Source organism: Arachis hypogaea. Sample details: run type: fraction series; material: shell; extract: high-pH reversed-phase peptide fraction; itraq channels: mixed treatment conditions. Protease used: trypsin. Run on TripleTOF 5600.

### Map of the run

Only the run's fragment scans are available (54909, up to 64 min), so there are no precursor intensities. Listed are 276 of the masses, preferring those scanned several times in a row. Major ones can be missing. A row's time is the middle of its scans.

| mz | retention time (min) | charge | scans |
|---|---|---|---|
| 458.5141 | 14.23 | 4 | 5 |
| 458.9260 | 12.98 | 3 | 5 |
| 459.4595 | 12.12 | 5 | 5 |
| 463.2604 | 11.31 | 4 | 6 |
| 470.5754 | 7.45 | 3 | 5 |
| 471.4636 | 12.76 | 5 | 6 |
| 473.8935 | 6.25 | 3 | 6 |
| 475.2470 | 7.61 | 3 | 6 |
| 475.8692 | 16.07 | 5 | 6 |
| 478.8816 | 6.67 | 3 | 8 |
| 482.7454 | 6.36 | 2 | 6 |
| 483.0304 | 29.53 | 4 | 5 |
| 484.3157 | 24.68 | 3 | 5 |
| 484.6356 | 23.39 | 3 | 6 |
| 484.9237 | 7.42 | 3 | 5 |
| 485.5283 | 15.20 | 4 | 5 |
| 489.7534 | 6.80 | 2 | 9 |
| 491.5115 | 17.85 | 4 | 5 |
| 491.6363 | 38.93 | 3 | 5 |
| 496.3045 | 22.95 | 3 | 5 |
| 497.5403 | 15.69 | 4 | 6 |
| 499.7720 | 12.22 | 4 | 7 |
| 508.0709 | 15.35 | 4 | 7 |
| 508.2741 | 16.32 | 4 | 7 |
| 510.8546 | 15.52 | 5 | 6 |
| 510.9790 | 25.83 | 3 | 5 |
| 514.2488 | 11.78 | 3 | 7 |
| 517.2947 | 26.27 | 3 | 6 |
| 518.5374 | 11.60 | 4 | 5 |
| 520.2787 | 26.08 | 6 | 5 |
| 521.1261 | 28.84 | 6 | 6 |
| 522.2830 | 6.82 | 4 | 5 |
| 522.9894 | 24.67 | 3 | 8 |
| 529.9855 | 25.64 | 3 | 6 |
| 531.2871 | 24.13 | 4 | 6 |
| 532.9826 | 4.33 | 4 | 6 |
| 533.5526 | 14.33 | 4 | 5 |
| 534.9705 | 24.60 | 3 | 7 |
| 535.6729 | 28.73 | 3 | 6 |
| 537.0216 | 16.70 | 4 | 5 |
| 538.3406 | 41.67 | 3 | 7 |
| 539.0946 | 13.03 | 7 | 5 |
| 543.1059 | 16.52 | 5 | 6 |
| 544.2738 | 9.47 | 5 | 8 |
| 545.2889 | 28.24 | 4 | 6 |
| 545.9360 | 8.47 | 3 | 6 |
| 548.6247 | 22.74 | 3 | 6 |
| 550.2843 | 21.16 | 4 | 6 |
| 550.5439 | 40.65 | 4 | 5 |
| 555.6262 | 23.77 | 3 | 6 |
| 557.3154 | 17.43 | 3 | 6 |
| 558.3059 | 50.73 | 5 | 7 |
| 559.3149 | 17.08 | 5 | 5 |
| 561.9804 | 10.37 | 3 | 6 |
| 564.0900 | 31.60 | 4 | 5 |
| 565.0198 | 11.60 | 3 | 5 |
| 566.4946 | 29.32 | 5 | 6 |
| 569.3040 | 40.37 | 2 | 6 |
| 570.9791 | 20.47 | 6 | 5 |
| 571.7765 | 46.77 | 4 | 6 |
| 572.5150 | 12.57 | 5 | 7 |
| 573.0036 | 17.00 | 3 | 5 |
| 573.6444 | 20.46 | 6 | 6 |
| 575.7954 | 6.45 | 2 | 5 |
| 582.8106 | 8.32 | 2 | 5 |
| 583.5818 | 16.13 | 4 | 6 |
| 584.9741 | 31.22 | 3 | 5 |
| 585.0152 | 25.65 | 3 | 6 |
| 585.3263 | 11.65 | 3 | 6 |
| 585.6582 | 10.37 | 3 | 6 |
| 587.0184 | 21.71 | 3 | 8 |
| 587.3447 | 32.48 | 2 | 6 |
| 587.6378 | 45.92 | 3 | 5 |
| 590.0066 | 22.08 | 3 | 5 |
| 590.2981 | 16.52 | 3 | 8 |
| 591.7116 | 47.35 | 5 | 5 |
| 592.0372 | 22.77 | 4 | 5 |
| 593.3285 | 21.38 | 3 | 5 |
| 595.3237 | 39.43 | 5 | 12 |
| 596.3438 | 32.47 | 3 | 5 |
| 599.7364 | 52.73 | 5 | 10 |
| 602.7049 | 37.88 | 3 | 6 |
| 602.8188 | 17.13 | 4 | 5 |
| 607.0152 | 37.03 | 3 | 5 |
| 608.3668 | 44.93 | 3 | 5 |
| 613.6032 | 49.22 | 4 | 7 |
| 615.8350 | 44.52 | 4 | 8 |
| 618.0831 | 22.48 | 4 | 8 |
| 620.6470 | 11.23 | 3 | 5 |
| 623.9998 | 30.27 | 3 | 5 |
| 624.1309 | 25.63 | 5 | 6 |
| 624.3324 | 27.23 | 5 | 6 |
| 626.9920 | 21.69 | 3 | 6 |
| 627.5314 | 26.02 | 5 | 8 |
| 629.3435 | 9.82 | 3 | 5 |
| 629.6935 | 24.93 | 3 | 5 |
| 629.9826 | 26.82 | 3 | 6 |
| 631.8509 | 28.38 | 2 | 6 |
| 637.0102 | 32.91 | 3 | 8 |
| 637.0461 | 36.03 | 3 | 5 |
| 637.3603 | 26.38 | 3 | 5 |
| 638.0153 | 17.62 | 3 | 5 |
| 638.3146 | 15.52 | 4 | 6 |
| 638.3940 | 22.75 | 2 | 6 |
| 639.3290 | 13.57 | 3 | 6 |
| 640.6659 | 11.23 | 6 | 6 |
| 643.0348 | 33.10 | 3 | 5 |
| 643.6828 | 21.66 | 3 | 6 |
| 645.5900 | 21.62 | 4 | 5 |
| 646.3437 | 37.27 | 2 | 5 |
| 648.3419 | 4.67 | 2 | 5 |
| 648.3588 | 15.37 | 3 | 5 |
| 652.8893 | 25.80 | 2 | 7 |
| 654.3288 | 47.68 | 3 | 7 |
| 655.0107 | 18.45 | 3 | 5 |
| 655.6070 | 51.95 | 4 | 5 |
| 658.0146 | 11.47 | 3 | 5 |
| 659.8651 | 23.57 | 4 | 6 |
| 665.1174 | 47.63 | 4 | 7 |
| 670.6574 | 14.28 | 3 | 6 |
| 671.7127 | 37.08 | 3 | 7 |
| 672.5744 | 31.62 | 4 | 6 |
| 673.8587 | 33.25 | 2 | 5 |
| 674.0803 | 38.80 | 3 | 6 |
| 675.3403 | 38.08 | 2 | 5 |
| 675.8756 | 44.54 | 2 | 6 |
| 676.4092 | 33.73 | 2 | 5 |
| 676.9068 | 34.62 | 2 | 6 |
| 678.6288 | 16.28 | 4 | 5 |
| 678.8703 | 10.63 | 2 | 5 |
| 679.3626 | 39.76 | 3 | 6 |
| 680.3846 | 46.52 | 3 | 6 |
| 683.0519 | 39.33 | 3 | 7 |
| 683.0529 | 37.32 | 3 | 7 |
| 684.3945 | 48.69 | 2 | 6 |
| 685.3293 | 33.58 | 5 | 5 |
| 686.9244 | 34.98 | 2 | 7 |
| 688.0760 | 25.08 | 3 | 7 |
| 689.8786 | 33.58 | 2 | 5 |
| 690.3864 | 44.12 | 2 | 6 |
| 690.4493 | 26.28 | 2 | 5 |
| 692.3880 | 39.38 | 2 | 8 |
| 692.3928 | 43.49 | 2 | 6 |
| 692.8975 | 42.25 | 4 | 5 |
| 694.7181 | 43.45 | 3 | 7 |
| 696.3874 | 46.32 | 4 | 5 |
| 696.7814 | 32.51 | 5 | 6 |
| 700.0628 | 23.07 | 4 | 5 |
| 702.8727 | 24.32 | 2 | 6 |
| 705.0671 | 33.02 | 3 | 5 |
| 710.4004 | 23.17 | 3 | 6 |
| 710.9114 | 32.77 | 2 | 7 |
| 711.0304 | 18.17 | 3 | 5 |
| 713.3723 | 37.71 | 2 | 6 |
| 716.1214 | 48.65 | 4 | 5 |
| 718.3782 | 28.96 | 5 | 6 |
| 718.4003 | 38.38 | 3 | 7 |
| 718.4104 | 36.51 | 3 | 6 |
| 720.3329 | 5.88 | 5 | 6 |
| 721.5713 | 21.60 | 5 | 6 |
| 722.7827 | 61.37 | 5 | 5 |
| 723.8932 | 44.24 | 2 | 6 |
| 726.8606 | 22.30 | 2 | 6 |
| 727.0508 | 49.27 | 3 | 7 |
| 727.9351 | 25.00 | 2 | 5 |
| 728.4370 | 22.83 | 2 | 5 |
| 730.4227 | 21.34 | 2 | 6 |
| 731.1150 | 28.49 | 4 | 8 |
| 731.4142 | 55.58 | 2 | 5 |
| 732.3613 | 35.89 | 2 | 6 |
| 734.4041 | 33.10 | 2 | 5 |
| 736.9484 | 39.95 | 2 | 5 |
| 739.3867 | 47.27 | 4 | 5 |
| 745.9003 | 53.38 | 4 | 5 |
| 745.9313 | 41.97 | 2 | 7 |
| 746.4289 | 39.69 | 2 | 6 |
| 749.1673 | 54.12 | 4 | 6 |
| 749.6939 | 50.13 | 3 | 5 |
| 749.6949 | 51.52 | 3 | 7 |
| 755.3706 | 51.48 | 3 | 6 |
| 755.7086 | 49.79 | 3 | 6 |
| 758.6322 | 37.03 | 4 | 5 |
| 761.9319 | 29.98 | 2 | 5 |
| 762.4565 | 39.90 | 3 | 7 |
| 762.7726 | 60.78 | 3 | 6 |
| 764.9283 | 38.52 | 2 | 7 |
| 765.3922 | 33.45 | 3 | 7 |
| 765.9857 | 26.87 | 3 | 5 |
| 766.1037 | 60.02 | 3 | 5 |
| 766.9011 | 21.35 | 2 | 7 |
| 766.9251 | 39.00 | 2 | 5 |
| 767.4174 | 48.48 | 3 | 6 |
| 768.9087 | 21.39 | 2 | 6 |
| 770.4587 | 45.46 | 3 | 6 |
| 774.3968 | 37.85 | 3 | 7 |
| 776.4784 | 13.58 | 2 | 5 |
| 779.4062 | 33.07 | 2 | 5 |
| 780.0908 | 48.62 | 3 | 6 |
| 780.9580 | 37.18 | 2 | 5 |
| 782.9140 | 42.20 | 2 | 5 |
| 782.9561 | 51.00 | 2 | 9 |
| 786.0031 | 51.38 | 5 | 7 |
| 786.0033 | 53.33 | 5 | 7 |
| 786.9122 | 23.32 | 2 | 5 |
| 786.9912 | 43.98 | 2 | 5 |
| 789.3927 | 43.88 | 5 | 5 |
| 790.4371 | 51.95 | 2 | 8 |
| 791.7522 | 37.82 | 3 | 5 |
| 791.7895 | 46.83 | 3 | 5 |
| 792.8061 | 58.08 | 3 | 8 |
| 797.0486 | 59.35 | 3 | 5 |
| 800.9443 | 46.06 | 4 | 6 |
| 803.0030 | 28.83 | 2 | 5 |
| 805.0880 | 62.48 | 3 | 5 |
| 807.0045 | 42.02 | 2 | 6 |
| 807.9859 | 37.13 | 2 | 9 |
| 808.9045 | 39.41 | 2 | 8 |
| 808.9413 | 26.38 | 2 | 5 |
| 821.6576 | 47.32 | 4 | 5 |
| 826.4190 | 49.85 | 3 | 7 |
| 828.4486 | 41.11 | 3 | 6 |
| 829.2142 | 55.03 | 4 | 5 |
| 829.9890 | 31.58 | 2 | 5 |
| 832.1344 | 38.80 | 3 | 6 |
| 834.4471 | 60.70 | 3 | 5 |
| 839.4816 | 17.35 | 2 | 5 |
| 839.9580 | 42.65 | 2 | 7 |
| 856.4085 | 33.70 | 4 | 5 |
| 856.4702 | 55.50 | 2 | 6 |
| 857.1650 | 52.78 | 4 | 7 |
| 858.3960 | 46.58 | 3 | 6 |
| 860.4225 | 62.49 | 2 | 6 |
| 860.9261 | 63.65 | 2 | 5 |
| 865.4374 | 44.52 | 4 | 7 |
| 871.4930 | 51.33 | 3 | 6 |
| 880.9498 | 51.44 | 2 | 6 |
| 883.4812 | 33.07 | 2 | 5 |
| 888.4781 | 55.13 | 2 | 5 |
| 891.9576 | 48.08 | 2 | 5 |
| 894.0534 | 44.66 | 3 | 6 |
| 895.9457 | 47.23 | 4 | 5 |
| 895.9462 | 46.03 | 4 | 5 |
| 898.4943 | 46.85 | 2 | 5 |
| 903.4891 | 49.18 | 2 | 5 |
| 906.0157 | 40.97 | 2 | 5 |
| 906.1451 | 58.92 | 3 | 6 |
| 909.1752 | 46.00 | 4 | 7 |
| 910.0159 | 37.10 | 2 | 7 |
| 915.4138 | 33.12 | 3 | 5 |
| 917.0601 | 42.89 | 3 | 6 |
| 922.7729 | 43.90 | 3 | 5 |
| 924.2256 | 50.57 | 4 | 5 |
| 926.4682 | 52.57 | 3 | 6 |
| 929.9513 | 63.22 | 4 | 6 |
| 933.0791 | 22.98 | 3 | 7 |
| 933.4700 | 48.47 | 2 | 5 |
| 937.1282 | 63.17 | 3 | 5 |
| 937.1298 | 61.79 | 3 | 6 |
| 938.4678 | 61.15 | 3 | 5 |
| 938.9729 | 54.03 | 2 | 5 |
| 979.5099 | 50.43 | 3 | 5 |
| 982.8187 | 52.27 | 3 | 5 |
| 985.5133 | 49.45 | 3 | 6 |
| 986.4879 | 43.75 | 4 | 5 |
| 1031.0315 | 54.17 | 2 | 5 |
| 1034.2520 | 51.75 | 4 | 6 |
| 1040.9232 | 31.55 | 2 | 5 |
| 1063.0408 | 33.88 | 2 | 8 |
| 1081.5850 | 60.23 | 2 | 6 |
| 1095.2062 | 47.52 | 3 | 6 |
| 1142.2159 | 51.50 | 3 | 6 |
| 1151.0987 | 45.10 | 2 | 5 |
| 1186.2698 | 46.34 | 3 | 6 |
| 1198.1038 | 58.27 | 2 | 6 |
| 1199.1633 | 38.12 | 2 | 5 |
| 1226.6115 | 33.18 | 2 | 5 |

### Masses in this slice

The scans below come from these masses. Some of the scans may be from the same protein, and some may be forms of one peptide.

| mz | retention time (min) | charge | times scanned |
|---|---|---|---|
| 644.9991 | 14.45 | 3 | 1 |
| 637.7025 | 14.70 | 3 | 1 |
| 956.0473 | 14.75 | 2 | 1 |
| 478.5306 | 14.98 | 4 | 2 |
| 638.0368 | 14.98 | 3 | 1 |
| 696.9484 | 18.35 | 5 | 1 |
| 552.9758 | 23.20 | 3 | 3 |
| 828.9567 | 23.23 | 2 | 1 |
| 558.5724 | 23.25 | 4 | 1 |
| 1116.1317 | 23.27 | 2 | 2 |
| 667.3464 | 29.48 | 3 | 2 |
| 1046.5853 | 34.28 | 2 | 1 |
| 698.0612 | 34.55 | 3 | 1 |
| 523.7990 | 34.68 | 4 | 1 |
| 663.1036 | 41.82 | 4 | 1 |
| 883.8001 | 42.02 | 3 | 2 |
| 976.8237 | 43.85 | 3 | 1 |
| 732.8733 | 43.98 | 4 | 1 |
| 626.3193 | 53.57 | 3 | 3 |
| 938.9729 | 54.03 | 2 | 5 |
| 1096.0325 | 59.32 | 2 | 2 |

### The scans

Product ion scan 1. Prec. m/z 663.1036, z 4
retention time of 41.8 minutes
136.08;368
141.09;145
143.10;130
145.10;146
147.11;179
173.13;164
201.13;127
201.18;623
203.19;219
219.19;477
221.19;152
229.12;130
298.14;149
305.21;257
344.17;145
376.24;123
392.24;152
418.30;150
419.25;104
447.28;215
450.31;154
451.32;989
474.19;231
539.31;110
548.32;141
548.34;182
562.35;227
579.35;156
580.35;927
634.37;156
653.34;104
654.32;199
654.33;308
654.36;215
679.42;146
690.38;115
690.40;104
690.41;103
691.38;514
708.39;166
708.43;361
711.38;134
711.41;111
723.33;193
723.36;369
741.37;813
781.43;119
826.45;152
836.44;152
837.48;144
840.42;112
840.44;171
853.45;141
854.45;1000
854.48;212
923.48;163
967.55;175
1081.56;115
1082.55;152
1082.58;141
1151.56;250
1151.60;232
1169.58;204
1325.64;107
Shortlist:
* [iTRAQ8plex]-AATYETLTAPFNDLSAVEK[iTRAQ8plex] (0.99)
From: glutamate-1-semialdehyde 2,1-aminomutase (Ahy_A03g016588, A0A445E3R9)
Marked peaks: 451.32 = y1; 580.35 = y2; 679.42 = y3; 837.48 = y5; 419.25 = y5(2+); 376.24 = b1; 447.28 = b2; 548.34 = b3; 711.41 = b4; 840.44 = b5; 562.35 = y2-H2O; 923.48 = b6-H2O; 474.19 = internal PFND; 136.08 = immonium Y

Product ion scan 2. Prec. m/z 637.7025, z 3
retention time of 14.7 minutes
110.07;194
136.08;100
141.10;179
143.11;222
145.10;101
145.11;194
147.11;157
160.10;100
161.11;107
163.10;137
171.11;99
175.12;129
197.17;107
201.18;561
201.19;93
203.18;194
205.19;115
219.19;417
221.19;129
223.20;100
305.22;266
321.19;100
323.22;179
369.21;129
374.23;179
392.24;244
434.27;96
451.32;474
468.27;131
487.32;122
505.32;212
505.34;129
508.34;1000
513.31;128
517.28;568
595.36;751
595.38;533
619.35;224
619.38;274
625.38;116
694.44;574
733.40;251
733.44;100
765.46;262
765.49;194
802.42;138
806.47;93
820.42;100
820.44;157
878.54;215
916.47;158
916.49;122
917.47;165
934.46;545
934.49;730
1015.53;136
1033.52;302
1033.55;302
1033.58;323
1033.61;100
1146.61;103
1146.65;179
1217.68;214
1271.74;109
Shortlist:
* [iTRAQ8plex]-SINNSNVLAVSGK[iTRAQ8plex] (0.99)
From: Cupin type-2 domain-containing protein (Ahy_A06g027487, A0A445CNY5)
Marked peaks: 451.32 = y1; 508.34 = y2; 595.38 = y3; 694.44 = y4; 765.49 = y5; 878.54 = y6; 392.24 = b1; 505.34 = b2; 619.38 = b3; 733.40 = b4; 820.44 = b5; 934.49 = b6; 1033.55 = b7; 1146.65 = b8; 1217.68 = b9; 487.32 = b2-H2O; 916.47 = b6-H2O; 917.47 = b6-NH3; 1015.53 = b7-H2O; 171.11 = internal AV

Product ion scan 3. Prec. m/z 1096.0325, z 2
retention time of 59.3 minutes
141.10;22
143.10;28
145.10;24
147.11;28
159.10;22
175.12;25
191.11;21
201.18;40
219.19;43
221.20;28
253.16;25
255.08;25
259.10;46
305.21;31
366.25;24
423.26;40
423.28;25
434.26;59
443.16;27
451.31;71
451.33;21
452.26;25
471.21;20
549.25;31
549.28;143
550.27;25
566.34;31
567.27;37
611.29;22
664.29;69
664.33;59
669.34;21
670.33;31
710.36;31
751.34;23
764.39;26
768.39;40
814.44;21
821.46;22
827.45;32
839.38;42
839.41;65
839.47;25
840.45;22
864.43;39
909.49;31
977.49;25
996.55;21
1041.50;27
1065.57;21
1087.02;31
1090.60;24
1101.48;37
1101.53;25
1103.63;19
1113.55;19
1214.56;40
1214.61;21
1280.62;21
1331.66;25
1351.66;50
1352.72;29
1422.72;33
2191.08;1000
Shortlist:
* [iTRAQ8plex]-EN[Deamidated]N[Deamidated]SLLIFDEVMTGFR (0.99)
From: glutamate-1-semialdehyde 2,1-aminomutase (Ahy_A03g016588, A0A445E3R9)
Marked peaks: 175.12 = y1; 611.29 = y5; 710.36 = y6; 839.41 = y7; 1214.61 = y10; 764.39 = y13(2+); 434.26 = b1; 549.28 = b2; 751.34 = b4; 864.43 = b5; 977.49 = b6; 1090.60 = b7; 1352.72 = b9; 1422.72 = y12-H2O; 2191.08 = prec; 305.21 = whole tag

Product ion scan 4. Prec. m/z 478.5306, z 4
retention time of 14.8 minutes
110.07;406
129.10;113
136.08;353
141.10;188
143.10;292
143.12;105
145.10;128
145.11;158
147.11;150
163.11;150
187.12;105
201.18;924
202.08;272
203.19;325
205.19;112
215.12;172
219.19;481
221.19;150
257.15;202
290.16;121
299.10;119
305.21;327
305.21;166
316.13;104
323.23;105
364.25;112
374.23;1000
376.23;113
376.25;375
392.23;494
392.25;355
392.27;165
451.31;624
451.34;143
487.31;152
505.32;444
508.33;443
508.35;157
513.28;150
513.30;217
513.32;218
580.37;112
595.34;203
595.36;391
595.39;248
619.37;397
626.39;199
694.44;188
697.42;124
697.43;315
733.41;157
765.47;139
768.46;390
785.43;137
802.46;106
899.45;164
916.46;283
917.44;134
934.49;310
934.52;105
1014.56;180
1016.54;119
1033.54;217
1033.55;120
Same neutral mass as scan 2, in a different charge state and at about the same time. Shared peaks include that scan's b2, b3, b4, b6, b7, y1, y2 and y4.
Shortlist:
* [iTRAQ8plex]-SINNSNVLAVSGK[iTRAQ8plex] (0.99)
From: Cupin type-2 domain-containing protein (Ahy_A06g027487, A0A445CNY5)
Marked peaks: 451.31 = y1; 508.33 = y2; 595.36 = y3; 694.44 = y4; 765.47 = y5; 392.25 = b1; 505.32 = b2; 619.37 = b3; 733.41 = b4; 934.49 = b6; 1033.55 = b7; 374.23 = y5-H2O(2+); 487.31 = b2-H2O; 916.46 = b6-H2O; 917.44 = b6-NH3; 1016.54 = b7-NH3; 364.25 = a1; 305.21 = whole tag

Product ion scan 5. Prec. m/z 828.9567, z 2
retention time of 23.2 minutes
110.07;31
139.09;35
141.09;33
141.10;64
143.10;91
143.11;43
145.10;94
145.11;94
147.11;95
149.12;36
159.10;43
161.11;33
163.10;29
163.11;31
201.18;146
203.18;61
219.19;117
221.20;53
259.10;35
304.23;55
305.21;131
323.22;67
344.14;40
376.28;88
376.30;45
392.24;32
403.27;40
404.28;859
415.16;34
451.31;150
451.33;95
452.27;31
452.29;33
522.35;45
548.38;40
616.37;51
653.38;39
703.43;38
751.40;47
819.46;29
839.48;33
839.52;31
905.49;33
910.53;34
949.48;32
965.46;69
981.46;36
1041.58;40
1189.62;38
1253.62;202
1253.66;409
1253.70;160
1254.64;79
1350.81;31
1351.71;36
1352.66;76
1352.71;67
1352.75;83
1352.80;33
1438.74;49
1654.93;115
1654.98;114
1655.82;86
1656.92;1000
Shortlist:
* [iTRAQ8plex]-VPDMASVMAK[iTRAQ8plex] (0.99)
From: NAC-A/B domain-containing protein (Ahy_B10g103956, A0A444X4F5)
Marked peaks: 451.31 = y1; 522.35 = y2; 910.53 = y6; 1041.58 = y7; 1253.66 = y9; 404.28 = b1; 616.37 = b3; 1656.92 = prec; 305.21 = whole tag

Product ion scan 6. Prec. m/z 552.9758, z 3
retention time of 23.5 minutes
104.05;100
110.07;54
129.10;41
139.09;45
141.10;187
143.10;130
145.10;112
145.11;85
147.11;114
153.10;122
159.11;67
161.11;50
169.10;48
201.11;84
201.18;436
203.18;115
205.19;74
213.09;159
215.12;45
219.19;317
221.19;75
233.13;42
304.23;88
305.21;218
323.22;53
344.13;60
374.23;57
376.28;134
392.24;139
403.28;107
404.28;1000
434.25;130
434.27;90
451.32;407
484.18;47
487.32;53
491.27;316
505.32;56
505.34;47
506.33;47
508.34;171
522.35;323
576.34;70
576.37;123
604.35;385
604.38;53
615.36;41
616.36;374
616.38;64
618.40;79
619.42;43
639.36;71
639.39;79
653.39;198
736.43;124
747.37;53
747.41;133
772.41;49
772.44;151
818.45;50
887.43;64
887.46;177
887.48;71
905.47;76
Same neutral mass as scan 5, in a different charge state and at about the same time. Recurring here: scan 5's b1, b3, y1 and y2.
Shortlist:
* [iTRAQ8plex]-VPDMASVMAK[iTRAQ8plex] (0.99)
From: NAC-A/B domain-containing protein (Ahy_B10g103956, A0A444X4F5)
Marked peaks: 451.32 = y1; 522.35 = y2; 653.39 = y3; 404.28 = b1; 616.36 = b3; 747.41 = b4; 818.45 = b5; 905.47 = b6; 887.46 = b6-H2O; 376.28 = a1; 344.13 = internal PDM; 104.05 = immonium M; 305.21 = whole tag

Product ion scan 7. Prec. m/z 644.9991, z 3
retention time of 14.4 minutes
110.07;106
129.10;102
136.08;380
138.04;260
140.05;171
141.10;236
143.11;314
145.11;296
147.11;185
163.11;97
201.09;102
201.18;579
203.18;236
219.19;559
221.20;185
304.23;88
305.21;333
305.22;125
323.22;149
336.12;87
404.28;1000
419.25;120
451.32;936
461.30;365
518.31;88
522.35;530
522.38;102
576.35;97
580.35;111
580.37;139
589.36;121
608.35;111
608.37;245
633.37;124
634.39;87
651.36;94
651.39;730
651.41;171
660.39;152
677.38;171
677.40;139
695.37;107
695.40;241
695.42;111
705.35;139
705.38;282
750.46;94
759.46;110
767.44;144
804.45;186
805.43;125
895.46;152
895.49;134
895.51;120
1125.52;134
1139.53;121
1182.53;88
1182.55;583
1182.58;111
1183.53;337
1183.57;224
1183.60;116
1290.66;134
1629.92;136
Shortlist:
* [iTRAQ8plex]-VGFSAEDDGVEAK[iTRAQ8plex] via the M+1 peak (0.99)
From: histone acetyltransferase (Ahy_A03g011405, A0A445DQM7)
Marked peaks: 451.32 = y1; 522.35 = y2; 651.39 = y3; 750.46 = y4; 404.28 = b1; 461.30 = b2; 608.37 = b3; 695.40 = b4; 895.49 = b6; 1125.52 = b8; 1182.55 = b9; 580.37 = a3; 305.21 = whole tag

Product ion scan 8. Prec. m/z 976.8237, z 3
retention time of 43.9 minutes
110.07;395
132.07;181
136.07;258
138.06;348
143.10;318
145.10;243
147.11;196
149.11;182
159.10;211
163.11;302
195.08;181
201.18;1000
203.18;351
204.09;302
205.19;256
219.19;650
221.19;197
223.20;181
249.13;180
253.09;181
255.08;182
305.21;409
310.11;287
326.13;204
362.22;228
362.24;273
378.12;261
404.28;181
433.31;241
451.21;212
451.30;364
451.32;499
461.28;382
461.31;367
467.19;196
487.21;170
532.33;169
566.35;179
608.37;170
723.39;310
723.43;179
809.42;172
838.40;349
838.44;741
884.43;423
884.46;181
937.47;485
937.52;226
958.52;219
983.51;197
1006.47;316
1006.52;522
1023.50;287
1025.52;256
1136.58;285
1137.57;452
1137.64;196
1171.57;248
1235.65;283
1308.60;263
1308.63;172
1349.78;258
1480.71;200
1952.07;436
Shortlist:
* [iTRAQ8plex]-GVFDDVSLVLVGDHGMVGTC[Carbamidomethyl]DK[iTRAQ8plex] (0.99)
From: Uncharacterized protein (Ahy_A05g023369, A0A445D3G2)
Marked peaks: 451.32 = y1; 566.35 = y2; 884.43 = y5; 983.51 = y6; 1171.57 = y8; 1308.63 = y9; 362.24 = b1; 461.31 = b2; 608.37 = b3; 723.39 = b4; 838.44 = b5; 1349.78 = b10; 809.42 = y4-H2O; 838.40 = y13-NH3(2+); 1006.52 = b7-H2O; 433.31 = a2; 110.07 = immonium H; 305.21 = whole tag

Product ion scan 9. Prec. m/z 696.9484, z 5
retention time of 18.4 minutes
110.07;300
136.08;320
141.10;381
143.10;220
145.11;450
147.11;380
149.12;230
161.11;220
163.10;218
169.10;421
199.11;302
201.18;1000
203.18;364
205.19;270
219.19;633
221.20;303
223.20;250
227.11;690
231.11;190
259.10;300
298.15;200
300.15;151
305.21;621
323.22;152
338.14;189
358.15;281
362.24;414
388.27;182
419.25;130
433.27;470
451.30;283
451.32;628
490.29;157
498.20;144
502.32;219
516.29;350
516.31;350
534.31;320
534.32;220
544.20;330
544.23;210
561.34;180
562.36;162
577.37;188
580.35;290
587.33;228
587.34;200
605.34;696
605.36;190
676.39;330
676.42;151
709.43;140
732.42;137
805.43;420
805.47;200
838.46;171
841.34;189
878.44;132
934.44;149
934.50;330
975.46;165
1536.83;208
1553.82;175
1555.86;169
Shortlist:
* [iTRAQ8plex]-GATAAEETSK[iTRAQ8plex]PAEPEMADFTEEEK[iTRAQ8plex] (0.90)
From: STI1 domain-containing protein (Ahy_A01g002740, A0A445ER99)
Marked peaks: 451.32 = y1; 580.35 = y2; 838.46 = y4; 362.24 = b1; 433.27 = b2; 534.32 = b3; 605.36 = b4; 676.39 = b5; 805.43 = b6; 562.36 = y2-H2O; 516.31 = b3-H2O; 587.34 = b4-H2O; 1536.83 = b10-H2O; 577.37 = a4; 358.15 = internal PEM

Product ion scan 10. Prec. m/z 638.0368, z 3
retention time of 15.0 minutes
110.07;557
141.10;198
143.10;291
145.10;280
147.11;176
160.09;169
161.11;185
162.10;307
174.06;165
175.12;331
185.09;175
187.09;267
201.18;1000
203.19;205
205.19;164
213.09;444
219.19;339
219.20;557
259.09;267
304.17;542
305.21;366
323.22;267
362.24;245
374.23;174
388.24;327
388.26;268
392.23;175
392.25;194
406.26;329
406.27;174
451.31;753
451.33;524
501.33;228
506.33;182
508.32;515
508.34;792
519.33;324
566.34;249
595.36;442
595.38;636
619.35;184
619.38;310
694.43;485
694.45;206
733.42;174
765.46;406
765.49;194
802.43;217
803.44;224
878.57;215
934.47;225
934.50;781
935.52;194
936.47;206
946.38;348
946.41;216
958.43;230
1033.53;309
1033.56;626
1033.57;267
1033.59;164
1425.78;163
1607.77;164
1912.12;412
Shortlist:
* [iTRAQ8plex]-SINNSNVLAVSGK[iTRAQ8plex] via the M+1 peak (0.99)
From: Cupin type-2 domain-containing protein (Ahy_A06g027487, A0A445CNY5)
Marked peaks: 451.31 = y1; 508.34 = y2; 595.38 = y3; 694.45 = y4; 765.49 = y5; 878.57 = y6; 392.25 = b1; 619.38 = b3; 733.42 = b4; 934.50 = b6; 1033.56 = b7; 802.43 = b5-H2O; 803.44 = b5-NH3

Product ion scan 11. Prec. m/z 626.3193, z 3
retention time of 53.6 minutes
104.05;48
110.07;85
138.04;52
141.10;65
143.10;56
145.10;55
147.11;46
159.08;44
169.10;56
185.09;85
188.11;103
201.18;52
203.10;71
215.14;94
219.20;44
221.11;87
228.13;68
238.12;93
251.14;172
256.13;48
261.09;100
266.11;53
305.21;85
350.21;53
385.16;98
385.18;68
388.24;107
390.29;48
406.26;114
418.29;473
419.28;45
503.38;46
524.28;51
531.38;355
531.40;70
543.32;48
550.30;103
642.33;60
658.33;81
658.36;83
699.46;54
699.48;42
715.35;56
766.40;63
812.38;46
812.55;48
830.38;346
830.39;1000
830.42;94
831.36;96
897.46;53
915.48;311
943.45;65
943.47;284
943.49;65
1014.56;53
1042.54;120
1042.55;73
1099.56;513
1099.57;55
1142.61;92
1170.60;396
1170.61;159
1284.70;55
Shortlist:
* [iTRAQ8plex]-THDGDIVGAIMELTT (0.99)
From: NAC-A/B domain-containing protein (Ahy_B10g103956, A0A444X4F5)
Marked peaks: 221.11 = y2; 406.26 = b1; 543.32 = b2; 658.36 = b3; 830.39 = b5; 943.49 = b6; 1042.55 = b7; 1099.57 = b8; 1170.61 = b9; 203.10 = y2-H2O; 812.38 = b5-H2O; 915.48 = a6; 1142.61 = a9; 228.13 = internal VGA; 104.05 = immonium M; 110.07 = immonium H; 305.21 = whole tag

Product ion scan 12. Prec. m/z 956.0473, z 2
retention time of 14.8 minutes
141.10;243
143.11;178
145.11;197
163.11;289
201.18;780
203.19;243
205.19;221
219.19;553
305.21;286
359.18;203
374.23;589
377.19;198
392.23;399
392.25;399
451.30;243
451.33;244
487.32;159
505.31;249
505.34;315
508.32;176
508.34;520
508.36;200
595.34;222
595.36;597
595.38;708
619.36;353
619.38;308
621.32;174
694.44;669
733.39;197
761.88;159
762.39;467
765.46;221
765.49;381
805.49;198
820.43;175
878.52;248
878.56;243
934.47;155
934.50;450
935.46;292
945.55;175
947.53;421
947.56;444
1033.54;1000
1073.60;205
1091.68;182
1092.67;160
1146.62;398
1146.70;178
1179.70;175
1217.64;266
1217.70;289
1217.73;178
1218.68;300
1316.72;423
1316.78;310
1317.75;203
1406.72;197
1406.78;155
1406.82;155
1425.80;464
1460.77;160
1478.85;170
Same neutral mass as scan 2, in a different charge state and at about the same time. Recurring here: that scan's b5, b6, b7, b9, y2, y3, y4 and y6.
Shortlist:
* [iTRAQ8plex]-SINNSNVLAVSGK[iTRAQ8plex] (0.99)
From: Cupin type-2 domain-containing protein (Ahy_A06g027487, A0A445CNY5)
Marked peaks: 508.34 = y2; 595.38 = y3; 694.44 = y4; 878.56 = y6; 1091.68 = y8; 1406.78 = y11; 392.25 = b1; 505.34 = b2; 619.38 = b3; 820.43 = b5; 934.50 = b6; 1033.54 = b7; 1146.62 = b8; 1217.70 = b9; 487.32 = b2-H2O; 947.56 = prec-NH3(2+); 305.21 = whole tag

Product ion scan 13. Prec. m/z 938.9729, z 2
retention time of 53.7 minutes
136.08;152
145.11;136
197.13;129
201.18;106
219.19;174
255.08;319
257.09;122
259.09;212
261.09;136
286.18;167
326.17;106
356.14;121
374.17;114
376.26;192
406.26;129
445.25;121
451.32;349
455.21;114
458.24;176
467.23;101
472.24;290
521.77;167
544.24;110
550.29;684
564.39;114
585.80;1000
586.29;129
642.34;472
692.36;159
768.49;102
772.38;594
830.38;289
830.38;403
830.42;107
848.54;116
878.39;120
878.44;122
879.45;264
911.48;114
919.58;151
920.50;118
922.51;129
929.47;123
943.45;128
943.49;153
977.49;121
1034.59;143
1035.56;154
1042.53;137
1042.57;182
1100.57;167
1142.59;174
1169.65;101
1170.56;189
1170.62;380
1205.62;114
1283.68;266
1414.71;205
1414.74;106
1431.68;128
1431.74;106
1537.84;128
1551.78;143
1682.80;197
The same neutral mass as scan 11, at another charge and at about the same time. The peaks in common include scan 11's b1, b5, b6, b7 and b9.
Shortlist:
* [iTRAQ8plex]-THDGDIVGAIMELTT (0.99)
From: NAC-A/B domain-containing protein (Ahy_B10g103956, A0A444X4F5)
Marked peaks: 406.26 = b1; 830.38 = b5; 943.49 = b6; 1042.53 = b7; 521.77 = b7(2+); 550.29 = b8(2+); 1170.62 = b9; 585.80 = b9(2+); 1283.68 = b10; 642.34 = b10(2+); 1414.74 = b11; 772.38 = b12(2+); 879.45 = b14(2+)

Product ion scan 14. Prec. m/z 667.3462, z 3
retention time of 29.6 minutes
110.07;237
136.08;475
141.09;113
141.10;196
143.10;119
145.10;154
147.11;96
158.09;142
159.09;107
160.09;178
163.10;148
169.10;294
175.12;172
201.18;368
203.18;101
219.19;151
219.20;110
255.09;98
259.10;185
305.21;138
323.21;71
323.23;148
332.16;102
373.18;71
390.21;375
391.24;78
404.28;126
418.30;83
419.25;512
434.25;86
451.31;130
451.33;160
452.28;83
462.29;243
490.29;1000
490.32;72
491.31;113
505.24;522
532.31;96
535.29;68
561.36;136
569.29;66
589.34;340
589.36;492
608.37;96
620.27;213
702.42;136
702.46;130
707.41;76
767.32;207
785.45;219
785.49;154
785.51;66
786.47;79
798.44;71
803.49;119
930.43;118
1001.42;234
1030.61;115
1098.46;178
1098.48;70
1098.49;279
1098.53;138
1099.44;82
Shortlist:
* [iTRAQ8plex]-NAVITVPAYFN[Deamidated]N[Deamidated]SQR (0.99)
From: RNase H type-1 domain-containing protein (Ahy_B10g100557, A0A444WX62)
Marked peaks: 175.12 = y1; 390.21 = y3; 505.24 = y4; 620.27 = y5; 767.32 = y6; 1001.42 = y8; 1098.49 = y9; 419.25 = b1; 490.29 = b2; 589.36 = b3; 702.46 = b4; 803.49 = b5; 158.09 = y1-NH3; 373.18 = y3-NH3; 785.49 = b5-H2O; 786.47 = b5-NH3; 462.29 = a2; 561.36 = a3; 141.10 = internal PA-CO; 169.10 = internal PA; 136.08 = immonium Y

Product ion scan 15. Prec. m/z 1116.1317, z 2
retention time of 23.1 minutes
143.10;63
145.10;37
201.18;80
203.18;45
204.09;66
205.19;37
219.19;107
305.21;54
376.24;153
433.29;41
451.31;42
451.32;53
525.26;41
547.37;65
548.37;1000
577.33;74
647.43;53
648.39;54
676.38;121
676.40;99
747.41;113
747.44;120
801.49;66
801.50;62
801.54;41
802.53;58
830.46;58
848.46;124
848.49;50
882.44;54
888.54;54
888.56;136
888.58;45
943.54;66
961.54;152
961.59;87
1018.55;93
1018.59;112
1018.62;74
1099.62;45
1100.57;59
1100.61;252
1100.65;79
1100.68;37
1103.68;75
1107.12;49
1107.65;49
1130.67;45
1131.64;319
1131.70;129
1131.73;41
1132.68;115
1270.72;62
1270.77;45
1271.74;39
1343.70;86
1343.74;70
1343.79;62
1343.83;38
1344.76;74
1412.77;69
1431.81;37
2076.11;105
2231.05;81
Shortlist:
* [iTRAQ8plex]-AGSGVATLGLPDSPGVPK[iTRAQ8plex] (0.99)
From: glutamate-1-semialdehyde 2,1-aminomutase (Ahy_A03g016588, A0A445E3R9)
Marked peaks: 451.32 = y1; 548.37 = y2; 647.43 = y3; 801.50 = y5; 888.54 = y6; 1100.61 = y8; 1270.72 = y10; 376.24 = b1; 577.33 = b4; 676.40 = b5; 747.44 = b6; 848.49 = b7; 961.54 = b8; 1018.59 = b9; 1131.64 = b10; 1343.74 = b12; 830.46 = b7-H2O; 943.54 = b8-H2O; 1412.77 = b13-H2O; 648.39 = a5; 1107.12 = prec-H2O(2+); 1107.65 = prec-NH3(2+); 305.21 = whole tag

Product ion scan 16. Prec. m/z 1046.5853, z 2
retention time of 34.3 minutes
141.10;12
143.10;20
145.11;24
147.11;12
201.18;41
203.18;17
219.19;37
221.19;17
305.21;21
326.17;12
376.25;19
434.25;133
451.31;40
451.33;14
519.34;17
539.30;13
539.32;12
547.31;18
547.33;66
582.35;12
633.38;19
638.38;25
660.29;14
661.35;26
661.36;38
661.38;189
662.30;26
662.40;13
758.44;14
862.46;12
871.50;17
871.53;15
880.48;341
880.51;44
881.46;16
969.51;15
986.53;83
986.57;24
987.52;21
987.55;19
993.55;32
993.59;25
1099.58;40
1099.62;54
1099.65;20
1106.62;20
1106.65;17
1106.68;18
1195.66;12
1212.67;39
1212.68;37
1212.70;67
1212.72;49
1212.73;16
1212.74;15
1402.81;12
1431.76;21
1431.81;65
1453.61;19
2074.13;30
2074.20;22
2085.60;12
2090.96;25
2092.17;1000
Shortlist:
* [iTRAQ8plex]-ELNPIDIIPGGSMK[iTRAQ8plex] (0.99)
From: Cupin type-2 domain-containing protein (Ahy_A06g027487, A0A445CNY5)
Marked peaks: 451.31 = y1; 582.35 = y2; 880.48 = y6; 993.59 = y7; 1106.65 = y8; 1431.81 = y11; 434.25 = b1; 547.33 = b2; 661.38 = b3; 758.44 = b4; 871.53 = b5; 986.53 = b6; 1099.62 = b7; 1212.72 = b8; 862.46 = y6-H2O; 969.51 = b6-NH3; 519.34 = a2; 633.38 = a3; 2092.17 = prec; 326.17 = internal PID; 305.21 = whole tag

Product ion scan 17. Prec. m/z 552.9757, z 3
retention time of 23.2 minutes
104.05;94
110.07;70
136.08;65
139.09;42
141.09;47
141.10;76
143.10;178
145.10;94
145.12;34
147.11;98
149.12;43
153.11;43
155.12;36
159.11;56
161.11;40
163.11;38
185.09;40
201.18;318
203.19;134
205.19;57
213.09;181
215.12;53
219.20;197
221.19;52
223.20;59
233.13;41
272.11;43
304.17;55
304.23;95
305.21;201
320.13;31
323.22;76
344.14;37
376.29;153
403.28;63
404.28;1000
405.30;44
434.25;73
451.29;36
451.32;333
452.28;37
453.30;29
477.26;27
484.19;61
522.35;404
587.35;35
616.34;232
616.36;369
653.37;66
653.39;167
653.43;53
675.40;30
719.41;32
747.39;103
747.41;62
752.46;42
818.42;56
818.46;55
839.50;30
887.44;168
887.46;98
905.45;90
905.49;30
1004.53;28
The same precursor as scan 6 and at about the same time. The peaks in common include that scan's b1, b3, b4, b6, y1, y2 and y3.
Shortlist:
* [iTRAQ8plex]-VPDMASVMAK[iTRAQ8plex] (0.99)
From: NAC-A/B domain-containing protein (Ahy_B10g103956, A0A444X4F5)
Marked peaks: 451.32 = y1; 522.35 = y2; 653.39 = y3; 752.46 = y4; 839.50 = y5; 404.28 = b1; 616.36 = b3; 747.39 = b4; 905.45 = b6; 1004.53 = b7; 887.46 = b6-H2O; 376.29 = a1; 213.09 = internal PD; 104.05 = immonium M; 305.21 = whole tag

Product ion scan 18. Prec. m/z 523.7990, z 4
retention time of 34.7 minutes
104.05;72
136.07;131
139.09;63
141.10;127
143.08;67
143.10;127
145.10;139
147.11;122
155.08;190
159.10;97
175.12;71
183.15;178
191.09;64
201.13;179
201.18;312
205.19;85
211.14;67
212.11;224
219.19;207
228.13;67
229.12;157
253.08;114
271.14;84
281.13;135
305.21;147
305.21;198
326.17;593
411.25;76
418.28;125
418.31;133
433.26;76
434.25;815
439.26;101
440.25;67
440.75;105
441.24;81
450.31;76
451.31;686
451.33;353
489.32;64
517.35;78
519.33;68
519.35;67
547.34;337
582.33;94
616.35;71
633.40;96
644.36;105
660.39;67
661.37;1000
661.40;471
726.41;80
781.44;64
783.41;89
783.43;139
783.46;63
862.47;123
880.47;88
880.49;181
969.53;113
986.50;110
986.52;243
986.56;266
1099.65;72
The same neutral mass as scan 16, in a different charge state and at about the same time. Shared peaks include scan 16's b1, b2, b3, y1 and y6.
Shortlist:
* [iTRAQ8plex]-ELNPIDIIPGGSMK[iTRAQ8plex] (0.99)
From: Cupin type-2 domain-containing protein (Ahy_A06g027487, A0A445CNY5)
Marked peaks: 451.31 = y1; 726.41 = y4; 783.43 = y5; 880.49 = y6; 440.75 = y6(2+); 434.25 = b1; 547.34 = b2; 661.37 = b3; 986.56 = b6; 1099.65 = b7; 862.47 = y6-H2O; 644.36 = b3-NH3; 969.53 = b6-NH3; 519.35 = a2; 326.17 = internal PID; 104.05 = immonium M; 305.21 = whole tag

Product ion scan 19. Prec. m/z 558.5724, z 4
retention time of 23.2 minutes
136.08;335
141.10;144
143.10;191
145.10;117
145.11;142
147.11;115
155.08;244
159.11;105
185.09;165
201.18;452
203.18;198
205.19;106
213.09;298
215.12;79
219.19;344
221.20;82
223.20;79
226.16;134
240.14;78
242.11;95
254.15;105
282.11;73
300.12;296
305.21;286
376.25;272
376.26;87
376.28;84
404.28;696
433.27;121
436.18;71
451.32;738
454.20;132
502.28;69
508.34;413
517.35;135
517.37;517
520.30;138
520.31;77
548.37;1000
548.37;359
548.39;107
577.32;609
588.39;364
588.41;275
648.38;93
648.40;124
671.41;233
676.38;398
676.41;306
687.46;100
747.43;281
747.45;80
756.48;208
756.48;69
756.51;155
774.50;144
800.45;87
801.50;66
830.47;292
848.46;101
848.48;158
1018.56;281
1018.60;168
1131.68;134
Same neutral mass as scan 15, in a different charge state and at about the same time. Shared peaks include scan 15's b1, b4, b6, b7, y1, y2 and y5.
Shortlist:
* [iTRAQ8plex]-AGSGVATLGLPDSPGVPK[iTRAQ8plex] (0.99)
From: glutamate-1-semialdehyde 2,1-aminomutase (Ahy_A03g016588, A0A445E3R9)
Marked peaks: 451.32 = y1; 548.37 = y2; 801.50 = y5; 502.28 = y7(2+); 376.25 = b1; 433.27 = b2; 520.31 = b3; 577.32 = b4; 747.43 = b6; 848.48 = b7; 1018.56 = b9; 1131.68 = b10; 830.47 = b7-H2O; 242.11 = internal SPG; 305.21 = whole tag

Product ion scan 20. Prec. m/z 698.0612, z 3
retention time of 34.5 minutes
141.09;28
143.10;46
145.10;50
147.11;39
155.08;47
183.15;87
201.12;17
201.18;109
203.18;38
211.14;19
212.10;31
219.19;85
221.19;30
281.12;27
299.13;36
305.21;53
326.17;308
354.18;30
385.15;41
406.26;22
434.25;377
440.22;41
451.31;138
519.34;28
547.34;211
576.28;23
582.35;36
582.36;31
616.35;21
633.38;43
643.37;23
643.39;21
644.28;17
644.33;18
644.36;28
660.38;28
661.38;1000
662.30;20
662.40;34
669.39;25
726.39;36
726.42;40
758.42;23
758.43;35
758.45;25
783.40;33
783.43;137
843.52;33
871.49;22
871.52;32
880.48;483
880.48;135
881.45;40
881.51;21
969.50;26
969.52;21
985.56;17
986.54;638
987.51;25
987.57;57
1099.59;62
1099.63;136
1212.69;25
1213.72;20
Same neutral mass as scan 18, at another charge and at about the same time. Recurring here: that scan's b2, b3, b6, b7, y1, y4, y5 and y6.
Shortlist:
* [iTRAQ8plex]-ELNPIDIIPGGSMK[iTRAQ8plex] (0.99)
From: Cupin type-2 domain-containing protein (Ahy_A06g027487, A0A445CNY5)
Marked peaks: 451.31 = y1; 582.36 = y2; 669.39 = y3; 726.42 = y4; 783.43 = y5; 880.48 = y6; 434.25 = b1; 547.34 = b2; 661.38 = b3; 758.43 = b4; 871.52 = b5; 986.54 = b6; 1099.63 = b7; 643.37 = b3-H2O; 644.36 = b3-NH3; 969.52 = b6-NH3; 406.26 = a1; 519.34 = a2; 633.38 = a3; 843.52 = a5; 155.08 = internal PG; 183.15 = internal PI-CO; 211.14 = internal PI; 212.10 = internal NP; 299.13 = internal PGGS; 326.17 = internal PID; 440.22 = internal NPID; 305.21 = whole tag

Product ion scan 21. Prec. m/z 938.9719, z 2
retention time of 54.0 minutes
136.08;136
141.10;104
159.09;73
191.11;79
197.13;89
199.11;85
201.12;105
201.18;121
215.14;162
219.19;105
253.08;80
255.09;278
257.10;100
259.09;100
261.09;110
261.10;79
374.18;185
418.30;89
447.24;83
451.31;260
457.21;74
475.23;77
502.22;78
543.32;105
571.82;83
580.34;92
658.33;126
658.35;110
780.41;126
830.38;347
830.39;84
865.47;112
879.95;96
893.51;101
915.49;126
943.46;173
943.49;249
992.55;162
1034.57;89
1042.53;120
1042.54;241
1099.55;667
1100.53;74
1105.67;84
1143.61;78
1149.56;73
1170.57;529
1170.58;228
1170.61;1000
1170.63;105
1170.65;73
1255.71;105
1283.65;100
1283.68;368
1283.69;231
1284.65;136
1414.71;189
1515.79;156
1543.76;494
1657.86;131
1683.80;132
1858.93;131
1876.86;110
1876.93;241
Same precursor as scan 13 and at about the same time. The peaks in common include scan 13's b5, b6, b7, b9 and b10.
Shortlist:
* [iTRAQ8plex]-THDGDIVGAIMELTT (0.99)
From: NAC-A/B domain-containing protein (Ahy_B10g103956, A0A444X4F5)
Marked peaks: 543.32 = b2; 658.35 = b3; 830.39 = b5; 943.49 = b6; 1042.54 = b7; 1099.55 = b8; 1170.61 = b9; 1283.69 = b10; 1414.71 = b11; 1543.76 = b12; 374.18 = internal IME

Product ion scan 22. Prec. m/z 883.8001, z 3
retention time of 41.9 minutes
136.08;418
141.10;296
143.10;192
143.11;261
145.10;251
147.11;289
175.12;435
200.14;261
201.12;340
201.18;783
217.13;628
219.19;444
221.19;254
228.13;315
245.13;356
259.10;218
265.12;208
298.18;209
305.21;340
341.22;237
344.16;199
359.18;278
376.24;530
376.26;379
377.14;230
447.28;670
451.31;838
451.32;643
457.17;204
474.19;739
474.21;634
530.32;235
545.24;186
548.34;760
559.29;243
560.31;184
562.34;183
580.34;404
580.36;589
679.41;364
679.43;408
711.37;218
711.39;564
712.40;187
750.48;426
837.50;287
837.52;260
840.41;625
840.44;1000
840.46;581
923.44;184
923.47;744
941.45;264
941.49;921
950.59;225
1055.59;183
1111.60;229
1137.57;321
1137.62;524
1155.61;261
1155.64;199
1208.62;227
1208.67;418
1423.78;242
Same neutral mass as scan 1, in a different charge state and at about the same time. The peaks in common include scan 1's b1, b2, b3, b5, y1, y2, y3 and y5.
Shortlist:
* [iTRAQ8plex]-AATYETLTAPFNDLSAVEK[iTRAQ8plex] (0.99)
From: glutamate-1-semialdehyde 2,1-aminomutase (Ahy_A03g016588, A0A445E3R9)
Marked peaks: 451.32 = y1; 580.36 = y2; 679.43 = y3; 750.48 = y4; 837.50 = y5; 950.59 = y6; 1423.78 = y10; 376.24 = b1; 447.28 = b2; 548.34 = b3; 711.39 = b4; 840.44 = b5; 941.49 = b6; 1155.61 = b8; 562.34 = y2-H2O; 530.32 = b3-H2O; 923.47 = b6-H2O; 1137.62 = b8-H2O; 1208.67 = b9-H2O; 201.12 = internal LS; 217.13 = internal PF-CO; 245.13 = internal PF; 265.12 = internal TY; 136.08 = immonium Y; 305.21 = whole tag

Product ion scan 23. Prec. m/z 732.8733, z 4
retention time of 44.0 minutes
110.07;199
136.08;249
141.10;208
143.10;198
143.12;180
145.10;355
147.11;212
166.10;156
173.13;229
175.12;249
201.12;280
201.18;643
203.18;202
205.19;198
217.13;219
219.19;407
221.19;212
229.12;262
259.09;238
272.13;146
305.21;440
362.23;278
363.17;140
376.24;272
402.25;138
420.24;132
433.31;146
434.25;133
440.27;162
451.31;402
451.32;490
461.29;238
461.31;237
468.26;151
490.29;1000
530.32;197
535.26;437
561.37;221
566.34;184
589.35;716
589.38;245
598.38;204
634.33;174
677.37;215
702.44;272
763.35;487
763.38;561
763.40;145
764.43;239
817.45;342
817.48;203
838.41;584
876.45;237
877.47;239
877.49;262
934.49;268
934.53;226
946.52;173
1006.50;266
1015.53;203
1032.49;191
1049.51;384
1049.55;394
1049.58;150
Same neutral mass as scan 8, in a different charge state and at about the same time. The peaks in common include scan 8's b1, b2, y1 and y2.
Shortlist:
* [iTRAQ8plex]-GVFDDVSLVLVGDHGMVGTC[Carbamidomethyl]DK[iTRAQ8plex] (0.60)
From: Uncharacterized protein (Ahy_A05g023369, A0A445D3G2), if the peptide is right
Marked peaks: 451.32 = y1; 566.34 = y2; 362.23 = b1; 461.31 = b2; 838.41 = b5; 1006.50 = b7-H2O; 433.31 = a2; 110.07 = immonium H; 305.21 = whole tag

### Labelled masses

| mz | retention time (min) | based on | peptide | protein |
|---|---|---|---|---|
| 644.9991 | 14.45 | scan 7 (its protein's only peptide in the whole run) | [iTRAQ8plex]-VGFSAEDDGVEAK[iTRAQ8plex] via the M+1 peak | histone acetyltransferase (A0A445DQM7) (rests on one peptide) |
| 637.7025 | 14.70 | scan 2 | [iTRAQ8plex]-SINNSNVLAVSGK[iTRAQ8plex] | Cupin type-2 domain-containing protein (A0A445CNY5) |
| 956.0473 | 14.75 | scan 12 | [iTRAQ8plex]-SINNSNVLAVSGK[iTRAQ8plex] | Cupin type-2 domain-containing protein (A0A445CNY5) |
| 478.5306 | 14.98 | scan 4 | [iTRAQ8plex]-SINNSNVLAVSGK[iTRAQ8plex] | Cupin type-2 domain-containing protein (A0A445CNY5) |
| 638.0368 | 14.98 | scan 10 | [iTRAQ8plex]-SINNSNVLAVSGK[iTRAQ8plex] via the M+1 peak | Cupin type-2 domain-containing protein (A0A445CNY5) |
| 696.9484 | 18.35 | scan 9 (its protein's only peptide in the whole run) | [iTRAQ8plex]-GATAAEETSK[iTRAQ8plex]PAEPEMADFTEEEK[iTRAQ8plex] | STI1 domain-containing protein (A0A445ER99) (rests on one peptide) |
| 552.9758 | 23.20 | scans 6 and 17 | [iTRAQ8plex]-VPDMASVMAK[iTRAQ8plex] | NAC-A/B domain-containing protein (A0A444X4F5) |
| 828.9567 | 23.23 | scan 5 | [iTRAQ8plex]-VPDMASVMAK[iTRAQ8plex] | NAC-A/B domain-containing protein (A0A444X4F5) |
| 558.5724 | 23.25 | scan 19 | [iTRAQ8plex]-AGSGVATLGLPDSPGVPK[iTRAQ8plex] | glutamate-1-semialdehyde 2,1-aminomutase (A0A445E3R9) |
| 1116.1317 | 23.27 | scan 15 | [iTRAQ8plex]-AGSGVATLGLPDSPGVPK[iTRAQ8plex] | glutamate-1-semialdehyde 2,1-aminomutase (A0A445E3R9) |
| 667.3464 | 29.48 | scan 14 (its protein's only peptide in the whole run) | [iTRAQ8plex]-NAVITVPAYFN[Deamidated]N[Deamidated]SQR | RNase H type-1 domain-containing protein (A0A444WX62) (rests on one peptide) |
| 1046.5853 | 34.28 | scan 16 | [iTRAQ8plex]-ELNPIDIIPGGSMK[iTRAQ8plex] | Cupin type-2 domain-containing protein (A0A445CNY5) |
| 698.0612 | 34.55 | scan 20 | [iTRAQ8plex]-ELNPIDIIPGGSMK[iTRAQ8plex] | Cupin type-2 domain-containing protein (A0A445CNY5) |
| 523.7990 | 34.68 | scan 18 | [iTRAQ8plex]-ELNPIDIIPGGSMK[iTRAQ8plex] | Cupin type-2 domain-containing protein (A0A445CNY5) |
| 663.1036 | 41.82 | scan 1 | [iTRAQ8plex]-AATYETLTAPFNDLSAVEK[iTRAQ8plex] | glutamate-1-semialdehyde 2,1-aminomutase (A0A445E3R9) |
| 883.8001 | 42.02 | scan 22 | [iTRAQ8plex]-AATYETLTAPFNDLSAVEK[iTRAQ8plex] | glutamate-1-semialdehyde 2,1-aminomutase (A0A445E3R9) |
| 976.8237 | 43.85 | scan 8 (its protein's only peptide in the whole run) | [iTRAQ8plex]-GVFDDVSLVLVGDHGMVGTC[Carbamidomethyl]DK[iTRAQ8plex] | Uncharacterized protein (A0A445D3G2) (rests on one peptide) |
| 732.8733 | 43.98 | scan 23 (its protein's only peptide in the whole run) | [iTRAQ8plex]-GVFDDVSLVLVGDHGMVGTC[Carbamidomethyl]DK[iTRAQ8plex] (uncertain) | Uncharacterized protein (A0A445D3G2), if the peptide is right (rests on one peptide) |
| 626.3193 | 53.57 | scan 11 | [iTRAQ8plex]-THDGDIVGAIMELTT | NAC-A/B domain-containing protein (A0A444X4F5) |
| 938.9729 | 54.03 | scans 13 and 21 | [iTRAQ8plex]-THDGDIVGAIMELTT | NAC-A/B domain-containing protein (A0A444X4F5) |
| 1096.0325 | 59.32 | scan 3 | [iTRAQ8plex]-EN[Deamidated]N[Deamidated]SLLIFDEVMTGFR | glutamate-1-semialdehyde 2,1-aminomutase (A0A445E3R9) |

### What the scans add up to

- Scans 1, 3, 15, 19 and 22: 3 peptides of glutamate-1-semialdehyde 2,1-aminomutase (Ahy_A03g016588, A0A445E3R9). These scans cover residues 196-232 and 272-287 of its 468 residues.
- Scans 2, 4, 10, 12, 16, 18 and 20: 2 peptides of Cupin type-2 domain-containing protein (Ahy_A06g027487, A0A445CNY5). These scans cover residues 109-121 and 190-203 of its 306 residues.
- Scans 5, 6, 11, 13, 17 and 21: 2 peptides of NAC-A/B domain-containing protein (Ahy_B10g103956, A0A444X4F5). These scans cover residues 155-164 and 213-227 of its 227 residues.